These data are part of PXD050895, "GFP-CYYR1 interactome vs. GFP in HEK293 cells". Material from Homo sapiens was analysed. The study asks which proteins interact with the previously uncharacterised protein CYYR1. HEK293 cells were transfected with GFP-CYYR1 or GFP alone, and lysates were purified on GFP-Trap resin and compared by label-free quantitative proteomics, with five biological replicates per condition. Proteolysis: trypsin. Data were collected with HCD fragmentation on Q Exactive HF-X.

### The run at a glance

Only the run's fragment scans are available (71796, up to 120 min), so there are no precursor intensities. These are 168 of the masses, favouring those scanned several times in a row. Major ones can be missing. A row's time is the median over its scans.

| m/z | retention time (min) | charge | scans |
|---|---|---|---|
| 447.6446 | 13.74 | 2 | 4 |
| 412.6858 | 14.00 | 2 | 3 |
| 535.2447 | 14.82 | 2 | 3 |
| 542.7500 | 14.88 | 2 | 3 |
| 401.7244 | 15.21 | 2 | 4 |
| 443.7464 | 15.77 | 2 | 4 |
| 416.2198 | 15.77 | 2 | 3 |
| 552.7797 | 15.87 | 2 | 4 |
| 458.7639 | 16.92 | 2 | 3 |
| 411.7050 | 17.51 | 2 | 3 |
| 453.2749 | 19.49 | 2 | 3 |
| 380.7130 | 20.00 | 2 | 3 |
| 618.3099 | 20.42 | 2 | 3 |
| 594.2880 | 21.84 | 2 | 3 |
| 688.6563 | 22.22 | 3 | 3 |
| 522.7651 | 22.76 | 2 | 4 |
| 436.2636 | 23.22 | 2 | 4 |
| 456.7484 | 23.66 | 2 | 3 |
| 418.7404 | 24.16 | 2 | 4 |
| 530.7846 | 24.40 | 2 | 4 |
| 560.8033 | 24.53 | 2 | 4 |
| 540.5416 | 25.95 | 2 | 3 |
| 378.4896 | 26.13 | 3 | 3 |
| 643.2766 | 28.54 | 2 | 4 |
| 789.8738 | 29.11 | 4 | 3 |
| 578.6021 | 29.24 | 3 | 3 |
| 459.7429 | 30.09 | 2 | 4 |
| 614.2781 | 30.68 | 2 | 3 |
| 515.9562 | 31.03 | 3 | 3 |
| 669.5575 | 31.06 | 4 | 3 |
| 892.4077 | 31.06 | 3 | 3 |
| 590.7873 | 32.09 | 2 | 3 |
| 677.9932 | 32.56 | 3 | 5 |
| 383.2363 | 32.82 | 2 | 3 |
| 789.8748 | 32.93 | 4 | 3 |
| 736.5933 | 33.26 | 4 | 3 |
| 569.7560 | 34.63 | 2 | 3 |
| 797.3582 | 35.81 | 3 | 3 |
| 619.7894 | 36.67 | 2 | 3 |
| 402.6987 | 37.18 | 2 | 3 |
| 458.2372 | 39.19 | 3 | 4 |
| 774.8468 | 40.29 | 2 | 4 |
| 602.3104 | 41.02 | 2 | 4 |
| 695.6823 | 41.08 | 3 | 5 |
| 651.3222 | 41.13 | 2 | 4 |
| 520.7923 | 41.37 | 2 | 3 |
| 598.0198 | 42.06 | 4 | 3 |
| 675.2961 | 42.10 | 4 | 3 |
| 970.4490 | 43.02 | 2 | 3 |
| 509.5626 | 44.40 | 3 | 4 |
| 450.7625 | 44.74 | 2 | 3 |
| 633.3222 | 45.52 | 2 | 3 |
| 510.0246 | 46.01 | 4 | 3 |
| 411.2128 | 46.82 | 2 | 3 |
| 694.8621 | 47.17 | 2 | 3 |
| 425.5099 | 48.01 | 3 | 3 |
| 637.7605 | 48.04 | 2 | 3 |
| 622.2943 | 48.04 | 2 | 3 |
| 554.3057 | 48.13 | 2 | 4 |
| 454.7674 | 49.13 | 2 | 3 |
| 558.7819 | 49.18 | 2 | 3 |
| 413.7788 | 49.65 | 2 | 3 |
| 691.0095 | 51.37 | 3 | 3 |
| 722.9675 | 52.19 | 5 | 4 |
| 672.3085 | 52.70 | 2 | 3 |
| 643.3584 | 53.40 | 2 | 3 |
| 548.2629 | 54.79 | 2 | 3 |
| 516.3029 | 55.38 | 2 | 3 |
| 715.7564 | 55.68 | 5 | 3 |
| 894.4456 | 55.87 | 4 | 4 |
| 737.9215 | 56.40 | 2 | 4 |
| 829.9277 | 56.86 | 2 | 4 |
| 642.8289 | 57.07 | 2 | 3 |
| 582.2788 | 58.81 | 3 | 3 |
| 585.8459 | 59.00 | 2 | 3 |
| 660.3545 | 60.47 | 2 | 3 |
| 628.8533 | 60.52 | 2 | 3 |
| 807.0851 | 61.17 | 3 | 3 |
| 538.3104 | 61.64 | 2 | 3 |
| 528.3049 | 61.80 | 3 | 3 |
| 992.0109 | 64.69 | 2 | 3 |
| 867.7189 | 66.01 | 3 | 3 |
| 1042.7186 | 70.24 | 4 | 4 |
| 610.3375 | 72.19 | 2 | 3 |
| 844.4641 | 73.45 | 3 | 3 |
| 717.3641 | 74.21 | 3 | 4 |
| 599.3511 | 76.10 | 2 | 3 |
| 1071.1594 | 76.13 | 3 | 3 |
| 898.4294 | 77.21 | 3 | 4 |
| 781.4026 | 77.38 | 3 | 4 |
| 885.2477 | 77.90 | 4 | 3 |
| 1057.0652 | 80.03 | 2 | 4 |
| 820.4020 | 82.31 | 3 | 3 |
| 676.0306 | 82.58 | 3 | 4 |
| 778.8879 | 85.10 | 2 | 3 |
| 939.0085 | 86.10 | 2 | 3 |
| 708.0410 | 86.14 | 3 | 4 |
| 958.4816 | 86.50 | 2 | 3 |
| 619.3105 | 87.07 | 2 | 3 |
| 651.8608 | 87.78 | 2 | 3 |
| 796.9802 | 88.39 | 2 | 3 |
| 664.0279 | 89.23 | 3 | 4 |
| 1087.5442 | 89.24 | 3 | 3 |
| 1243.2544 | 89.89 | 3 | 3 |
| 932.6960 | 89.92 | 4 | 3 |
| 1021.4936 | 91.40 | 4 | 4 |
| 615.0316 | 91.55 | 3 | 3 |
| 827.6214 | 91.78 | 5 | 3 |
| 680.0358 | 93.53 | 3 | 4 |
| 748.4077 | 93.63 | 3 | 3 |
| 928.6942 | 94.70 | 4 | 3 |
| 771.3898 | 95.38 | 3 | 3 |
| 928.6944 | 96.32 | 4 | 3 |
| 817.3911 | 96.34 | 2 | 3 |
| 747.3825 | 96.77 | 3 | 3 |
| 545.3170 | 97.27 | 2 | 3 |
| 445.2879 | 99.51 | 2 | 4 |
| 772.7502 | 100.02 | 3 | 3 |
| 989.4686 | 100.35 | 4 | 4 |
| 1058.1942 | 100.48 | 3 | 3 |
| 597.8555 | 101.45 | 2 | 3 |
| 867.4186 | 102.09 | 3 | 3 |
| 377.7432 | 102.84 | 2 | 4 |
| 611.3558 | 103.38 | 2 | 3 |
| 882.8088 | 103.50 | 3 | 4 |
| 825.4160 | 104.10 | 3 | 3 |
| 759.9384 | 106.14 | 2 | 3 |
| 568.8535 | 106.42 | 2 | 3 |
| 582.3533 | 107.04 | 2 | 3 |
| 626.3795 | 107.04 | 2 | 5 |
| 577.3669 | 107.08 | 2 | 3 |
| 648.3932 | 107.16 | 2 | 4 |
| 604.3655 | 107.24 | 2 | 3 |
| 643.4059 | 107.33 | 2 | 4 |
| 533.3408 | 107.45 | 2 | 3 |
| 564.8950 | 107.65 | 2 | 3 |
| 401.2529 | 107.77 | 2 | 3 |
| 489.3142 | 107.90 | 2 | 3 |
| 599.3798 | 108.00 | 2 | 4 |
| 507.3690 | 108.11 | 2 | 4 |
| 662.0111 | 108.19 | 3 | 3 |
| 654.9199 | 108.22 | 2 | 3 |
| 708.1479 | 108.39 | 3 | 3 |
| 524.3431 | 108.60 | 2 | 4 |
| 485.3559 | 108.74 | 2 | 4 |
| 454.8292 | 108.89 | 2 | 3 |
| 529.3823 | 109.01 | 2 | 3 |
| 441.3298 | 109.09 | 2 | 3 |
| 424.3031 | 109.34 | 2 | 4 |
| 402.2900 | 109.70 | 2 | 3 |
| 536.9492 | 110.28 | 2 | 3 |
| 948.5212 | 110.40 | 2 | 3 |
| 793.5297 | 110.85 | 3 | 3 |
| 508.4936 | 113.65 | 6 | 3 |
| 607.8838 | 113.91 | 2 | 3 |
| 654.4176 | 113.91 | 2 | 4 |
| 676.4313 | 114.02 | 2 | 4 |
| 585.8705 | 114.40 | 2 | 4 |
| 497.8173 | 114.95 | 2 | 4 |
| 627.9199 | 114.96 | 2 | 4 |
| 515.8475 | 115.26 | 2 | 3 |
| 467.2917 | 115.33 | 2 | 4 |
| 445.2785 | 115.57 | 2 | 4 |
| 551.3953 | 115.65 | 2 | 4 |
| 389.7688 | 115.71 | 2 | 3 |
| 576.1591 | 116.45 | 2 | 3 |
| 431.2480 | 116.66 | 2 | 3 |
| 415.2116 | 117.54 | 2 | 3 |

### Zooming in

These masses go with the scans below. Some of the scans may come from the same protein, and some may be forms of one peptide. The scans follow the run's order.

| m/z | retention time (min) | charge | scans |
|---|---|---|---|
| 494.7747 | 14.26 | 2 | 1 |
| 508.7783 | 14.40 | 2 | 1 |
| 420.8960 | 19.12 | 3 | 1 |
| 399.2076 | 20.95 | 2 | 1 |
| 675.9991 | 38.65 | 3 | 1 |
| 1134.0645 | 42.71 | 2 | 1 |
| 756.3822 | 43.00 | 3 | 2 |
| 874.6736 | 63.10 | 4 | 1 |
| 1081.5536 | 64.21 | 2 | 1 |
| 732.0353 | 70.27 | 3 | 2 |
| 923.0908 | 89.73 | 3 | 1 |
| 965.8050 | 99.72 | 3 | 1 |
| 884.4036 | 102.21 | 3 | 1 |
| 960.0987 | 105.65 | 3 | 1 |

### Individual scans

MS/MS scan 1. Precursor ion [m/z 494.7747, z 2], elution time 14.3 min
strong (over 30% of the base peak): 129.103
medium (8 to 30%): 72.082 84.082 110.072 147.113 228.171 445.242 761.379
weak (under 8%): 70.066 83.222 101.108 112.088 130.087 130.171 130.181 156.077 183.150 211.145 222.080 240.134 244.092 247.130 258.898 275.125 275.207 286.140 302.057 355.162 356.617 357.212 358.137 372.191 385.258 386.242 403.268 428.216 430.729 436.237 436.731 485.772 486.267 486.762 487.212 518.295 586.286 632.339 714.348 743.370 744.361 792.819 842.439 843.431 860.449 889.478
Peptide: VKENDQKK
Confidence in the match: confident
Assignments: 72.082 immonium V; 84.082 immonium K-NH3; 101.108 immonium K; 129.103 y1-H2O; 130.087 y1-NH3; 147.113 y1; 211.145 b2-NH3; 228.171 b2; 244.092 EN internal; 275.207 y2; 357.212 b3; 358.137 NDQ internal; 372.191 y6-H2O++; 385.258 y3-H2O; 386.242 y3-NH3; 403.268 y3; 436.237 y7-H2O++; 436.731 y7-NH3++; 445.242 y7++; 485.772 p-H2O++; 486.267 p-NH3++; 518.295 y4; 586.286 b5; 632.339 y5; 714.348 b6; 743.370 y6-H2O; 744.361 y6-NH3; 761.379 y6; 842.439 b7; 889.478 y7

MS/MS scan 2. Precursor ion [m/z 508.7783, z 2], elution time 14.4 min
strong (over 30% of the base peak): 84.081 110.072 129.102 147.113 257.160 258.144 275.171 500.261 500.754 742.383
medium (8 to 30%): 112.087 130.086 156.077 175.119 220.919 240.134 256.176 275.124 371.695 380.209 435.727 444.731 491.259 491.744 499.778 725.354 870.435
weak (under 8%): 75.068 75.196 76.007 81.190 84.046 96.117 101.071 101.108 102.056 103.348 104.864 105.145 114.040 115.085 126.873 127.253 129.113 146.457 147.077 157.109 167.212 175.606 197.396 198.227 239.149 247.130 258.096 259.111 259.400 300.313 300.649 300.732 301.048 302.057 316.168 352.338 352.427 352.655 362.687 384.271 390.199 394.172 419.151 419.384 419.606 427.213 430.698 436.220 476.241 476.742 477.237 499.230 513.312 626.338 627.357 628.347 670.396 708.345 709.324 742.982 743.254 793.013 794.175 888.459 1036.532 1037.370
Peptide: RVKENDQK
Confidence in the match: confident
Assignments: 84.046 immonium E-H2O; 84.081 immonium K-NH3; 101.071 immonium Q; 101.108 immonium K; 102.056 immonium E; 112.087 immonium R-NH3; 129.102 y1-H2O; 129.113 a1; 130.086 y1-NH3; 147.113 y1; 239.149 b2-NH3; 256.176 b2; 257.160 b4++; 258.144 y2-NH3; 275.171 y2; 362.687 b6-H2O++; 371.695 b6++; 384.271 b3; 390.199 y3; 427.213 b7-NH3++; 435.727 b7++; 499.778 p-H2O++; 500.261 p-NH3++; 513.312 b4; 627.357 b5; 725.354 b6-NH3; 742.383 b6; 870.435 b7

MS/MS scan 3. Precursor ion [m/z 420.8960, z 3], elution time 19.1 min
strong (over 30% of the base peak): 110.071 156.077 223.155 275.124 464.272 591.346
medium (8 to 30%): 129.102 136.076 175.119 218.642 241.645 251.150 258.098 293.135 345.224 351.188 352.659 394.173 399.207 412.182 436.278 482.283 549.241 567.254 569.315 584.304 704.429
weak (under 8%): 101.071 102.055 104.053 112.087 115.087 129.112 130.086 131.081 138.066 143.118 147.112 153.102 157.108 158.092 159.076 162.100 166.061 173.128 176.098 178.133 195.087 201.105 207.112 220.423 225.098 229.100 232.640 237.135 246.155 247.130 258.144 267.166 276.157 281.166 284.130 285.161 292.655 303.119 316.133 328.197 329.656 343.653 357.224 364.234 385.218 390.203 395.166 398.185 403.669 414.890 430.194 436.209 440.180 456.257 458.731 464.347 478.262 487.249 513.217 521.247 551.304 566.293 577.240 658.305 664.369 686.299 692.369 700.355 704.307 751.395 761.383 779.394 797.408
Peptide: RHGIPMSHVAR
Confidence in the match: confident
Assignments: 104.053 immonium M; 110.071 immonium H; 112.087 immonium R-NH3; 129.112 a1; 157.108 y1-H2O; 158.092 y1-NH3; 175.119 y1; 176.098 b3++; 232.640 b4++; 241.645 y4++; 246.155 y2; 276.157 b2-H2O; 281.166 b5++; 285.161 y5++; 316.133 PMS internal; 328.197 y3-NH3; 345.224 y3; 351.188 b3; 390.203 b7++; 399.207 y7++; 414.890 p-H2O+++; 436.278 a4; 458.731 b8++; 464.272 b4; 482.283 y4; 551.304 y5-H2O; 569.315 y5; 664.369 a6; 692.369 b6; 700.355 y6; 761.383 b7-H2O; 779.394 b7; 797.408 y7
Looks chimeric with: HIITTTR, charge 2, m/z 421.25; its peaks: 251.150 b2; 364.234 b3; 478.262 y4; 591.346 y5; 704.429 y6

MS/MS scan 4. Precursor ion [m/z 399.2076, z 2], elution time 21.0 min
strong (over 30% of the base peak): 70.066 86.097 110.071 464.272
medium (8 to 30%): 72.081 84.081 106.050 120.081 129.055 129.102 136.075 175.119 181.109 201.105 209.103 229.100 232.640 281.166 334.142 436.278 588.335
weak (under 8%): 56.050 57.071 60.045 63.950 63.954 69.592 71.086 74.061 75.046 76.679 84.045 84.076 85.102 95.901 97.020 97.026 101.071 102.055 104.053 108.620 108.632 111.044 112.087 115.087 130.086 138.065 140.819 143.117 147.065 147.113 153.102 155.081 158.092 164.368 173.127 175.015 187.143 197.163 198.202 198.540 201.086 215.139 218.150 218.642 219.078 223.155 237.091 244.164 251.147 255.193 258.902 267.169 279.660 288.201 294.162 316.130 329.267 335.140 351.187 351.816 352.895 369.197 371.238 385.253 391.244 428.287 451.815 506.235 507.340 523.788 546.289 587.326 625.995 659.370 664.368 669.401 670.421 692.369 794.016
Against scan 3, the neutral mass is about 463.27 Da lighter. The peaks in common include that scan's b3, b4, b4++, b5++ and b6. Shifted by that mass: that scan's y5 to 106.050 (y1 here), y6 to 237.091 (y2 here), y7 to 334.142 (y3 here).
Peptide: RHGIPMS
Confidence in the match: likely
Assignments: 60.045 immonium S; 70.066 immonium P; 86.097 immonium L/I; 104.053 immonium M; 106.050 y1; 110.071 immonium H; 112.087 immonium R-NH3; 201.105 PM-CO internal; 219.078 y2-H2O; 229.100 PM internal; 232.640 b4++; 237.091 y2; 281.166 b5++; 294.162 b2; 316.130 y3-H2O; 334.142 y3; 351.187 b3; 436.278 a4; 464.272 b4; 664.368 a6; 692.369 b6

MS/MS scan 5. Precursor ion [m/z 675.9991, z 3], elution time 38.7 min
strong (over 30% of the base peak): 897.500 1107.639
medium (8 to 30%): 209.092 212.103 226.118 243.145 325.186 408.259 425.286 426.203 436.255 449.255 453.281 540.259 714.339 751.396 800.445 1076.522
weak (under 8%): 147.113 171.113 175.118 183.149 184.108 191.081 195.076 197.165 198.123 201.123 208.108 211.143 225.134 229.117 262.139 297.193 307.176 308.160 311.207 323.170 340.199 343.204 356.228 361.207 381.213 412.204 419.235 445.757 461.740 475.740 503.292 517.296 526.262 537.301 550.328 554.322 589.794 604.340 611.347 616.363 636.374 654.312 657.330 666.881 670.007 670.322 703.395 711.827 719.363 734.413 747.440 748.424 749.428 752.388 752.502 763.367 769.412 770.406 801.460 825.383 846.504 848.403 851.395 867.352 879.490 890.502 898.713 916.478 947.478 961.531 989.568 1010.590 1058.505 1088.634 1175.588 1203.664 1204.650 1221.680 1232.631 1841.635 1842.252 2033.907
Peptide: RDLEAEHVEVEDTTLNR
Confidence in the match: confident
Assignments: 175.118 y1; 184.108 b3-H2O++; 243.145 y4-H2O++; 426.203 b7++; 475.740 b8++; 503.292 y4; 540.259 b9++; 589.794 b10++; 604.340 y5; 654.312 b11++; 670.322 p-NH3+++; 711.827 b12++; 714.339 b6; 719.363 y6; 848.403 y7; 851.395 b7; 947.478 y8; 1058.505 y9-H2O; 1076.522 y9; 1175.588 y10

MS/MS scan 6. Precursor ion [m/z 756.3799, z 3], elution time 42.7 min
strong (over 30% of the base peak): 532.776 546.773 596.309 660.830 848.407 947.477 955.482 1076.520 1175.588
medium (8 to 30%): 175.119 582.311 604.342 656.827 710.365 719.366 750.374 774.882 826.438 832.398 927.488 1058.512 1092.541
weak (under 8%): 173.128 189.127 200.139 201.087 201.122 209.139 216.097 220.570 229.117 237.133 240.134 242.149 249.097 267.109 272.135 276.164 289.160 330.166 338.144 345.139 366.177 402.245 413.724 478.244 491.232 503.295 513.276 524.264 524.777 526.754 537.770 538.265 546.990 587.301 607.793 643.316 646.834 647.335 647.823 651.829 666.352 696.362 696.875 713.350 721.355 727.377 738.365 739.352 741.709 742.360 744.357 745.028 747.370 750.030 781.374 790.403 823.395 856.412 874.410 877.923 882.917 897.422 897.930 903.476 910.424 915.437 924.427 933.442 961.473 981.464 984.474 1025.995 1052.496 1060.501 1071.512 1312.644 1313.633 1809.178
Compared with scan 5, the neutral mass is about 241.14 Da heavier. Shared peaks include that scan's y1, y4, y5, y6, y7, y8, y9 and y10. Shifted by that mass, divided by the ion's charge: that scan's b6 to 955.482 (b8 here), b7 to 1092.541 (b9 here), b7++ to 546.773 (b9++ here), b8++ to 596.309 (b10++ here), b9++ to 660.830 (b11++ here).
Peptide: LQRDLEAEHVEVEDTTLNR
Confidence in the match: confident
Assignments: 175.119 y1; 201.087 EA internal; 201.122 DL-CO internal; 209.139 HV-CO internal; 229.117 DL internal; 237.133 HV internal; 242.149 b2; 249.097 EH-H2O internal; 267.109 EH internal; 272.135 y2-NH3; 289.160 y2; 338.144 AEH internal; 366.177 EHV internal; 402.245 y3; 413.724 b7++; 478.244 b8++; 503.295 y4; 513.276 b4; 537.770 b9-H2O++; 538.265 b9-NH3++; 546.773 b9++; 587.301 b10-H2O++; 596.309 b10++; 604.342 y5; 647.823 y11-H2O++; 651.829 b11-H2O++; 656.827 y11++; 660.830 b11++; 710.365 b12++; 719.366 y6; 721.355 y12++; 750.374 p-H2O+++; 774.882 b13++; 823.395 b14-H2O++; 826.438 b7; 832.398 b14++; 848.407 y7; 874.410 b15-NH3++; 877.923 y15++; 882.917 b15++; 927.488 a8; 933.442 b16++; 947.477 y8; 955.482 b8; 981.464 b17-NH3++; 1058.512 y9-H2O; 1076.520 y9; 1092.541 b9; 1175.588 y10; 1312.644 y11
Looks chimeric with: SQEKPREIMDAAEDYAKER, charge 3, m/z 756.03; its peaks: 216.097 b2; 345.139 b3; 666.352 y5; 910.424 y7; 1052.496 y9

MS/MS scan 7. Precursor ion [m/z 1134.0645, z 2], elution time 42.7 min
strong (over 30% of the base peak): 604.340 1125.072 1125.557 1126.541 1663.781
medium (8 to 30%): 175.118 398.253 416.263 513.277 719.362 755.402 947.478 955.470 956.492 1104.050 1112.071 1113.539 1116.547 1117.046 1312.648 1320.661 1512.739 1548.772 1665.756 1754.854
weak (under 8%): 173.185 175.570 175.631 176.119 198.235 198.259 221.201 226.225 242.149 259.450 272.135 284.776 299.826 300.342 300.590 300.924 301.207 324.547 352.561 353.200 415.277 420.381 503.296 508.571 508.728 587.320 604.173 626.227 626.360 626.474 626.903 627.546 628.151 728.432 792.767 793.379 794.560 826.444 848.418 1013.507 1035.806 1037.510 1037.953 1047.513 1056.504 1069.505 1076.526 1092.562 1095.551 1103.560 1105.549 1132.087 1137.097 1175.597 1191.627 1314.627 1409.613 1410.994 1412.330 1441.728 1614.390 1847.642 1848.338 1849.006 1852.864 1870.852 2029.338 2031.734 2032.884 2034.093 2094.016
The same neutral mass as scan 6, in a different charge state and at about the same time. The peaks in common include scan 6's y4, y5, y6, y7, y8, y9, y10 and y11.
Peptide: LQRDLEAEHVEVEDTTLNR
Confidence in the match: confident
Assignments: 175.118 y1; 242.149 b2; 272.135 y2-NH3; 398.253 b3; 503.296 y4; 513.277 b4; 587.320 y5-NH3; 604.340 y5; 626.360 b5; 719.362 y6; 755.402 b6; 826.444 b7; 848.418 y7; 947.478 y8; 955.470 b8; 1013.507 y17++; 1076.526 y9; 1092.562 b9; 1125.072 p-H2O++; 1125.557 p-NH3++; 1175.597 y10; 1191.627 b10; 1312.648 y11; 1320.661 b11; 1512.739 y13; 1548.772 b13; 1663.781 b14; 1754.854 y15; 1852.864 y16-NH3

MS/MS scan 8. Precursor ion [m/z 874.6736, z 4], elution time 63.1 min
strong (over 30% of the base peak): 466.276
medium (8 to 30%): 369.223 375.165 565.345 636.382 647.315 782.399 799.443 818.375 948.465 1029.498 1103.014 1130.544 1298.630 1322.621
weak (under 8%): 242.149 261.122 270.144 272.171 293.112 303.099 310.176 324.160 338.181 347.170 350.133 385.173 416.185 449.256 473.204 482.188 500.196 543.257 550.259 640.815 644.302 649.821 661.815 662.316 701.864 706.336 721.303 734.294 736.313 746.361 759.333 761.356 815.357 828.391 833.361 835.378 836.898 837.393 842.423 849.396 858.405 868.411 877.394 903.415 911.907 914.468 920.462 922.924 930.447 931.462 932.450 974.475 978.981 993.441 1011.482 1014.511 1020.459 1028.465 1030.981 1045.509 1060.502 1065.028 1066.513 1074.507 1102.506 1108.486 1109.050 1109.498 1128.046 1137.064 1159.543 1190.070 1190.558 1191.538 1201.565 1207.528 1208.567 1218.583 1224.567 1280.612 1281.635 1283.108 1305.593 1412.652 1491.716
Peptide: KLVTDQNISENWRVDSAATSGYEIGNPPDYR
Confidence in the match: probable
Assignments: 324.160 y5++; 338.181 y2; 350.133 GYE internal; 473.204 PPDY internal; 550.259 y4; 647.315 y5; 706.336 b12-NH3++; 761.356 y6; 782.399 b7-NH3; 799.443 b7; 818.375 y7; 849.396 y16++; 931.462 y8; 978.981 b17++; 1014.511 b18++; 1060.502 y9; 1065.028 b19++; 1128.046 b21-H2O++; 1137.064 b21++; 1218.583 b22++; 1280.612 y11; 1283.108 b23++

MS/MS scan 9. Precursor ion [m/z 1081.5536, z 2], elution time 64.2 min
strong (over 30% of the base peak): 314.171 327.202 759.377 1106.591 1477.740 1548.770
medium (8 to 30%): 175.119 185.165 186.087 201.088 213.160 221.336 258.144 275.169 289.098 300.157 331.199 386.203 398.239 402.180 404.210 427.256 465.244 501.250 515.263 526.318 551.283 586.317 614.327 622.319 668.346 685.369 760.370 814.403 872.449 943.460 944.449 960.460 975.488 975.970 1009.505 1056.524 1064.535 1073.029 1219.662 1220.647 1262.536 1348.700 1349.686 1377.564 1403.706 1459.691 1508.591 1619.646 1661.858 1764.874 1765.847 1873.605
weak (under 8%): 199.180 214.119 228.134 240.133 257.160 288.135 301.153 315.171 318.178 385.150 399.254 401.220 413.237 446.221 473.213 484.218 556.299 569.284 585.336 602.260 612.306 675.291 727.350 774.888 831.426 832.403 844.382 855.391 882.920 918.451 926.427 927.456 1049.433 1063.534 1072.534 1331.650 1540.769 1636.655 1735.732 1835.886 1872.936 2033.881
Peptide: LVNACLAEELPHIHAFEQK
Confidence in the match: confident
Assignments: 185.165 a2; 186.087 NA internal; 201.088 AE internal; 213.160 b2; 214.119 VN internal; 257.160 y2-H2O; 258.144 y2-NH3; 275.169 y2; 288.135 ACL internal; 289.098 NAC internal; 314.171 LAE internal; 327.202 b3; 386.203 y3-H2O; 398.239 b4; 402.180 NACL internal; 404.210 y3; 484.218 b5-NH3; 501.250 b5; 551.283 y4; 556.299 PHIHA internal; 614.327 b6; 622.319 y5; 668.346 b7-NH3; 685.369 b7; 759.377 y6; 774.888 y13++; 814.403 b8; 831.426 y14++; 872.449 y7; 918.451 y16++; 926.427 b9-NH3; 943.460 b9; 975.488 y17++; 1009.505 y8; 1056.524 b10; 1072.534 p-H2O++; 1073.029 p-NH3++; 1106.591 y9; 1219.662 y10; 1331.650 y11-NH3; 1348.700 y11; 1477.740 y12; 1540.769 b14; 1548.770 y13; 1661.858 y14; 1764.874 y15; 1835.886 y16

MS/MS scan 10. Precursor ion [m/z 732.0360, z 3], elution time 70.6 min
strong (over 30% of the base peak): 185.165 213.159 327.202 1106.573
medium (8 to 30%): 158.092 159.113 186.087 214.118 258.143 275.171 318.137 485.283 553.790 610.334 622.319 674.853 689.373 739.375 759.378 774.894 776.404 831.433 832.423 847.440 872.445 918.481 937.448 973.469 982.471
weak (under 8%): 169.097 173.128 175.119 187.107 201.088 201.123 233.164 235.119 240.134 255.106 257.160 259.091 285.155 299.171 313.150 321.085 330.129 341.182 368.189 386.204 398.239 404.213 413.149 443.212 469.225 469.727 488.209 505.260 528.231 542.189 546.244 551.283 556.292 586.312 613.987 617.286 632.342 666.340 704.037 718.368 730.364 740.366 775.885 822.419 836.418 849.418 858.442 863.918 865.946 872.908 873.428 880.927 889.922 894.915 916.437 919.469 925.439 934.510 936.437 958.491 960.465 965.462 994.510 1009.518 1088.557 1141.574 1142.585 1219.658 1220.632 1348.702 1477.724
Relative to scan 9, this peptide measures about 31.99 Da heavier. Shared peaks include scan 9's y5, y6, y8, y9, y10, y11, y13++ and y14++.
Peptide: LVNAC(+31.99)LAEELPHIHAFEQK
Confidence in the match: probable
Assignments: 158.092 NA-CO internal; 185.165 a2; 186.087 NA internal; 201.088 AE internal; 213.159 b2; 214.118 VN internal; 235.119 PH internal; 257.160 y2-H2O; 258.143 y2-NH3; 259.091 EE internal; 275.171 y2; 285.155 VNA internal; 321.085 NAC(+31.99) internal; 327.202 b3; 330.129 AEE internal; 386.204 y3-H2O; 398.239 b4; 404.213 y3; 443.212 LAEE internal; 505.260 y8++; 551.283 y4; 553.790 y9++; 610.334 y10++; 622.319 y5; 666.340 y11-NH3++; 674.853 y11++; 718.368 b13++; 730.364 y12-H2O++; 739.375 y12++; 759.378 y6; 774.894 y13++; 822.419 b15++; 831.433 y14++; 889.922 y15-H2O++; 925.439 y16-H2O++; 960.465 b17++; 982.471 y17-H2O++; 1009.518 y8; 1088.557 y9-H2O; 1106.573 y9; 1219.658 y10; 1348.702 y11

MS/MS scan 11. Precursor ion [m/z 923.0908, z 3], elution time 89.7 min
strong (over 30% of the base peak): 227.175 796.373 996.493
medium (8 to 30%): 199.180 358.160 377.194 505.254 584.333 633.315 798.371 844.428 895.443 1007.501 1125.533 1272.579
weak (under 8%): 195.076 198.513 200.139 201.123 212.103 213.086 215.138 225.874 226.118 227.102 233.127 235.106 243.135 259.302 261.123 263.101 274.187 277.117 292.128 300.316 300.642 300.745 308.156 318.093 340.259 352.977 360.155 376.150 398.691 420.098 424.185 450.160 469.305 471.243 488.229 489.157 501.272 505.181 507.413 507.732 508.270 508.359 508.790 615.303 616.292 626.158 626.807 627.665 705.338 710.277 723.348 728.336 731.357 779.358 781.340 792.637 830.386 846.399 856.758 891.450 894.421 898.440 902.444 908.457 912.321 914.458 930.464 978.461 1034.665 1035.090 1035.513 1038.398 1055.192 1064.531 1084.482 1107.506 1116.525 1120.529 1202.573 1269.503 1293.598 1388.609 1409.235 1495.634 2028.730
Peptide: LIIEDPYYGNDSDFETVYQQCVR
Confidence in the match: confident
Assignments: 199.180 a2; 201.123 TV internal; 213.086 DP internal; 215.138 IE-CO internal; 227.175 b2; 233.127 PY-CO internal; 235.106 DF-CO internal; 243.135 IE internal; 261.123 PY internal; 263.101 DF internal; 274.187 y2; 277.117 FE internal; 292.128 YQ internal; 318.093 DSD internal; 340.259 b3; 358.160 IED internal; 376.150 DPY internal; 377.194 y3; 398.691 y6++; 424.185 PYY internal; 450.160 YGND internal; 469.305 b4; 471.243 IIED internal; 488.229 y4-NH3; 505.254 y4; 584.333 b5; 616.292 y5-NH3; 633.315 y5; 710.277 PYYGND internal; 779.358 y6-NH3; 796.373 y6; 895.443 y7; 996.493 y8; 1007.501 b8; 1064.531 b9; 1107.506 y9-H2O; 1125.533 y9; 1293.598 b11; 1495.634 b13

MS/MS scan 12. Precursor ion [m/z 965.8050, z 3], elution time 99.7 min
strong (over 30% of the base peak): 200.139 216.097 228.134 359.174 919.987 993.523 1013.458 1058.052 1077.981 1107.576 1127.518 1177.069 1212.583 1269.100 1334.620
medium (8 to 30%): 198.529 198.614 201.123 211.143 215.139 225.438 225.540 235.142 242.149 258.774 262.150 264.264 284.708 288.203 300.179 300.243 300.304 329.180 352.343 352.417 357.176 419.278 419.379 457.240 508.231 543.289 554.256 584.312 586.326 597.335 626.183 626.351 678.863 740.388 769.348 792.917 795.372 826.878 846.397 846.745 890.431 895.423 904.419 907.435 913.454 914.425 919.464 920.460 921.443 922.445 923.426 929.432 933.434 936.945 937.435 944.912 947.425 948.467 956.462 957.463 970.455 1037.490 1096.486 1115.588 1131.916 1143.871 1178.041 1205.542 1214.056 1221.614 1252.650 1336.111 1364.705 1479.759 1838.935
Peptide: NIMIAVVESMINKFEEDETRNQER
Confidence in the match: probable
Assignments: 200.139 a2; 228.134 b2; 359.174 b3; 543.289 b5; 895.423 y14-H2O++; 904.419 y14++; 914.425 y7-H2O; 1013.458 y16++; 1077.981 y17++; 1127.518 y18++; 1177.069 y19++; 1212.583 y20++; 1269.100 y21++; 1334.620 y22++

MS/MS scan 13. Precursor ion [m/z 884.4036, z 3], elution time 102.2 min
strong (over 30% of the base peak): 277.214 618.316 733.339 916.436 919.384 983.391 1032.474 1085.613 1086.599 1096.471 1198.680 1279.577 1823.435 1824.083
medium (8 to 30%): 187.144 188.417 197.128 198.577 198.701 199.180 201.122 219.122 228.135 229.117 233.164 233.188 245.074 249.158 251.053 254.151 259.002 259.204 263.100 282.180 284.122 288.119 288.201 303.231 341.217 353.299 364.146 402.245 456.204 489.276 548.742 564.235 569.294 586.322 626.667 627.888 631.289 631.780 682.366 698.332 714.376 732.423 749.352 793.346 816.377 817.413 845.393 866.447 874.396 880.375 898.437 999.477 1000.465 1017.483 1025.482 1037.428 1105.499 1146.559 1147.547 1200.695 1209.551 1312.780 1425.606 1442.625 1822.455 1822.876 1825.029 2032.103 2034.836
Peptide: (-17.03)-QITKEDFATFDYILCM(+15.99)DESNLR
Confidence in the match: confident
Assignments: 197.128 a2; 219.122 b4-NH3++; 288.201 y2; 364.146 TFD internal; 402.245 y3; 489.276 y4; 548.742 y9++; 618.316 y5; 631.289 b11-H2O++; 631.780 b11-NH3++; 698.332 b6; 733.339 y6; 816.377 y7-CH4SO; 845.393 b7; 880.375 y7; 898.437 b8-H2O; 916.436 b8; 919.384 y8-CH4SO; 983.391 y8; 999.477 b9-H2O; 1000.465 b9-NH3; 1017.483 b9; 1032.474 y9-CH4SO; 1096.471 y9; 1209.551 y10; 1279.577 b11; 1425.606 b12-NH3; 1442.625 b12

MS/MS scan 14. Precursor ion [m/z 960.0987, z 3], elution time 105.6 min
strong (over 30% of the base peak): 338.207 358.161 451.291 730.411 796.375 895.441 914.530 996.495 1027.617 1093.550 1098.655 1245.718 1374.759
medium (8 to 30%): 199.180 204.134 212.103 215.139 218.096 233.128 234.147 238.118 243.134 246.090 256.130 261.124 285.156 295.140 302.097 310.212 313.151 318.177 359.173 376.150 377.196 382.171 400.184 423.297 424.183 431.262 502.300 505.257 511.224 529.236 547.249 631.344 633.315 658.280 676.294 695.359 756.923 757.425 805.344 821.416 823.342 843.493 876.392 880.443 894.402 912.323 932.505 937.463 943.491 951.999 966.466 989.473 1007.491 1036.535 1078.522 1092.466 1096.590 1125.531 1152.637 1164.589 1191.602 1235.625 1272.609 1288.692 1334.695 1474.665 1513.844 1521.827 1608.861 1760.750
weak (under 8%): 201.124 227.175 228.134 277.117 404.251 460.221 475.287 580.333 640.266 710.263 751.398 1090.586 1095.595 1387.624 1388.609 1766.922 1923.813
Against scan 11, this peptide measures about 111.02 Da heavier. Recurring here: that scan's y3, y4, y5, y6, y7, y8 and y9. Shifted by that mass: scan 11's b2 to 338.207 (b3 here), b3 to 451.291 (b4 here), b4 to 580.333 (b5 here), b5 to 695.359 (b6 here).
Peptide: (-17.03)-QLIIEDPYYGNDSDFETVYQQCVR
Confidence in the match: confident
Assignments: 310.212 a3; 338.207 b3; 358.161 IED internal; 376.150 DPY internal; 377.196 y3; 423.297 a4; 424.183 PYY internal; 451.291 b4; 505.257 y4; 580.333 b5; 633.315 y5; 695.359 b6; 796.375 y6; 895.441 y7; 937.463 b8-H2O; 996.495 y8; 1092.466 y18++; 1125.531 y9; 1272.609 y10; 1387.624 y11; 1474.665 y12; 1760.750 y15; 1923.813 y16
Looks chimeric with: GPGTSFEFALAIVEALNGK, charge 2, m/z 961.01; its peaks: 204.134 y2; 212.103 b3; 313.151 b4; 318.177 y3; 400.184 b5; 431.262 y4; 502.300 y5; 547.249 b6; 631.344 y6; 676.294 b7; 730.411 y7; 843.493 y8; 894.402 b9; 914.530 y9; 1027.617 y10; 1078.522 b11; 1098.655 y11; 1191.602 b12; 1245.718 y12; 1374.759 y13; 1521.827 y14; 1608.861 y15; 1766.922 y17

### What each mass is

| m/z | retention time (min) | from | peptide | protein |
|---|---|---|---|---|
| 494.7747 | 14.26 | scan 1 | VKENDQKK | RPL21 |
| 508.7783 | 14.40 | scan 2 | RVKENDQK | RPL21 |
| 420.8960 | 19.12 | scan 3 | RHGIPMSHVAR | ACP1 |
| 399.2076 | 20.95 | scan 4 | RHGIPMS (uncertain) | ACP1, if the peptide is right |
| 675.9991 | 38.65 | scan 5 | RDLEAEHVEVEDTTLNR | BOLA2 |
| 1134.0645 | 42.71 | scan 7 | LQRDLEAEHVEVEDTTLNR | BOLA2 |
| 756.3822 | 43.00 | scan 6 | LQRDLEAEHVEVEDTTLNR | BOLA2 |
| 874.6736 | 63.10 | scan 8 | KLVTDQNISENWRVDSAATSGYEIGNPPDYR | ACP1 |
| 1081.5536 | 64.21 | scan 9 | LVNACLAEELPHIHAFEQK | BOLA2 |
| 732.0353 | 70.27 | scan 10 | LVNAC(+31.99)LAEELPHIHAFEQK | BOLA2 |
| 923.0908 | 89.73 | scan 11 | LIIEDPYYGNDSDFETVYQQCVR | ACP1 |
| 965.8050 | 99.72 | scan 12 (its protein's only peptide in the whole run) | NIMIAVVESMINKFEEDETRNQER | TBC1D32 (rests on one peptide) |
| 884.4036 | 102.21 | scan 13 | (-17.03)-QITKEDFATFDYILCM(+15.99)DESNLR | ACP1 |
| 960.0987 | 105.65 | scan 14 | (-17.03)-QLIIEDPYYGNDSDFETVYQQCVR | ACP1 |

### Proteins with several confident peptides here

- Scans 1 and 2: 2 peptides of Large ribosomal subunit protein eL21 (RPL21, P46778). These scans cover residues 108-116 of its 160 residues.
- Scans 3, 8, 11, 13 and 14: 5 peptides of Low molecular weight phosphotyrosine protein phosphatase (ACP1, P24666). These scans cover residues 29-59, 66-98 and 125-148 of its 158 residues. Scan 4 may belong here too.
- Scans 5, 6, 7, 9 and 10: 3 peptides of BolA-like protein 2 (BOLA2, Q9H3K6). These scans cover residues 12-30 and 55-73 of its 86 residues.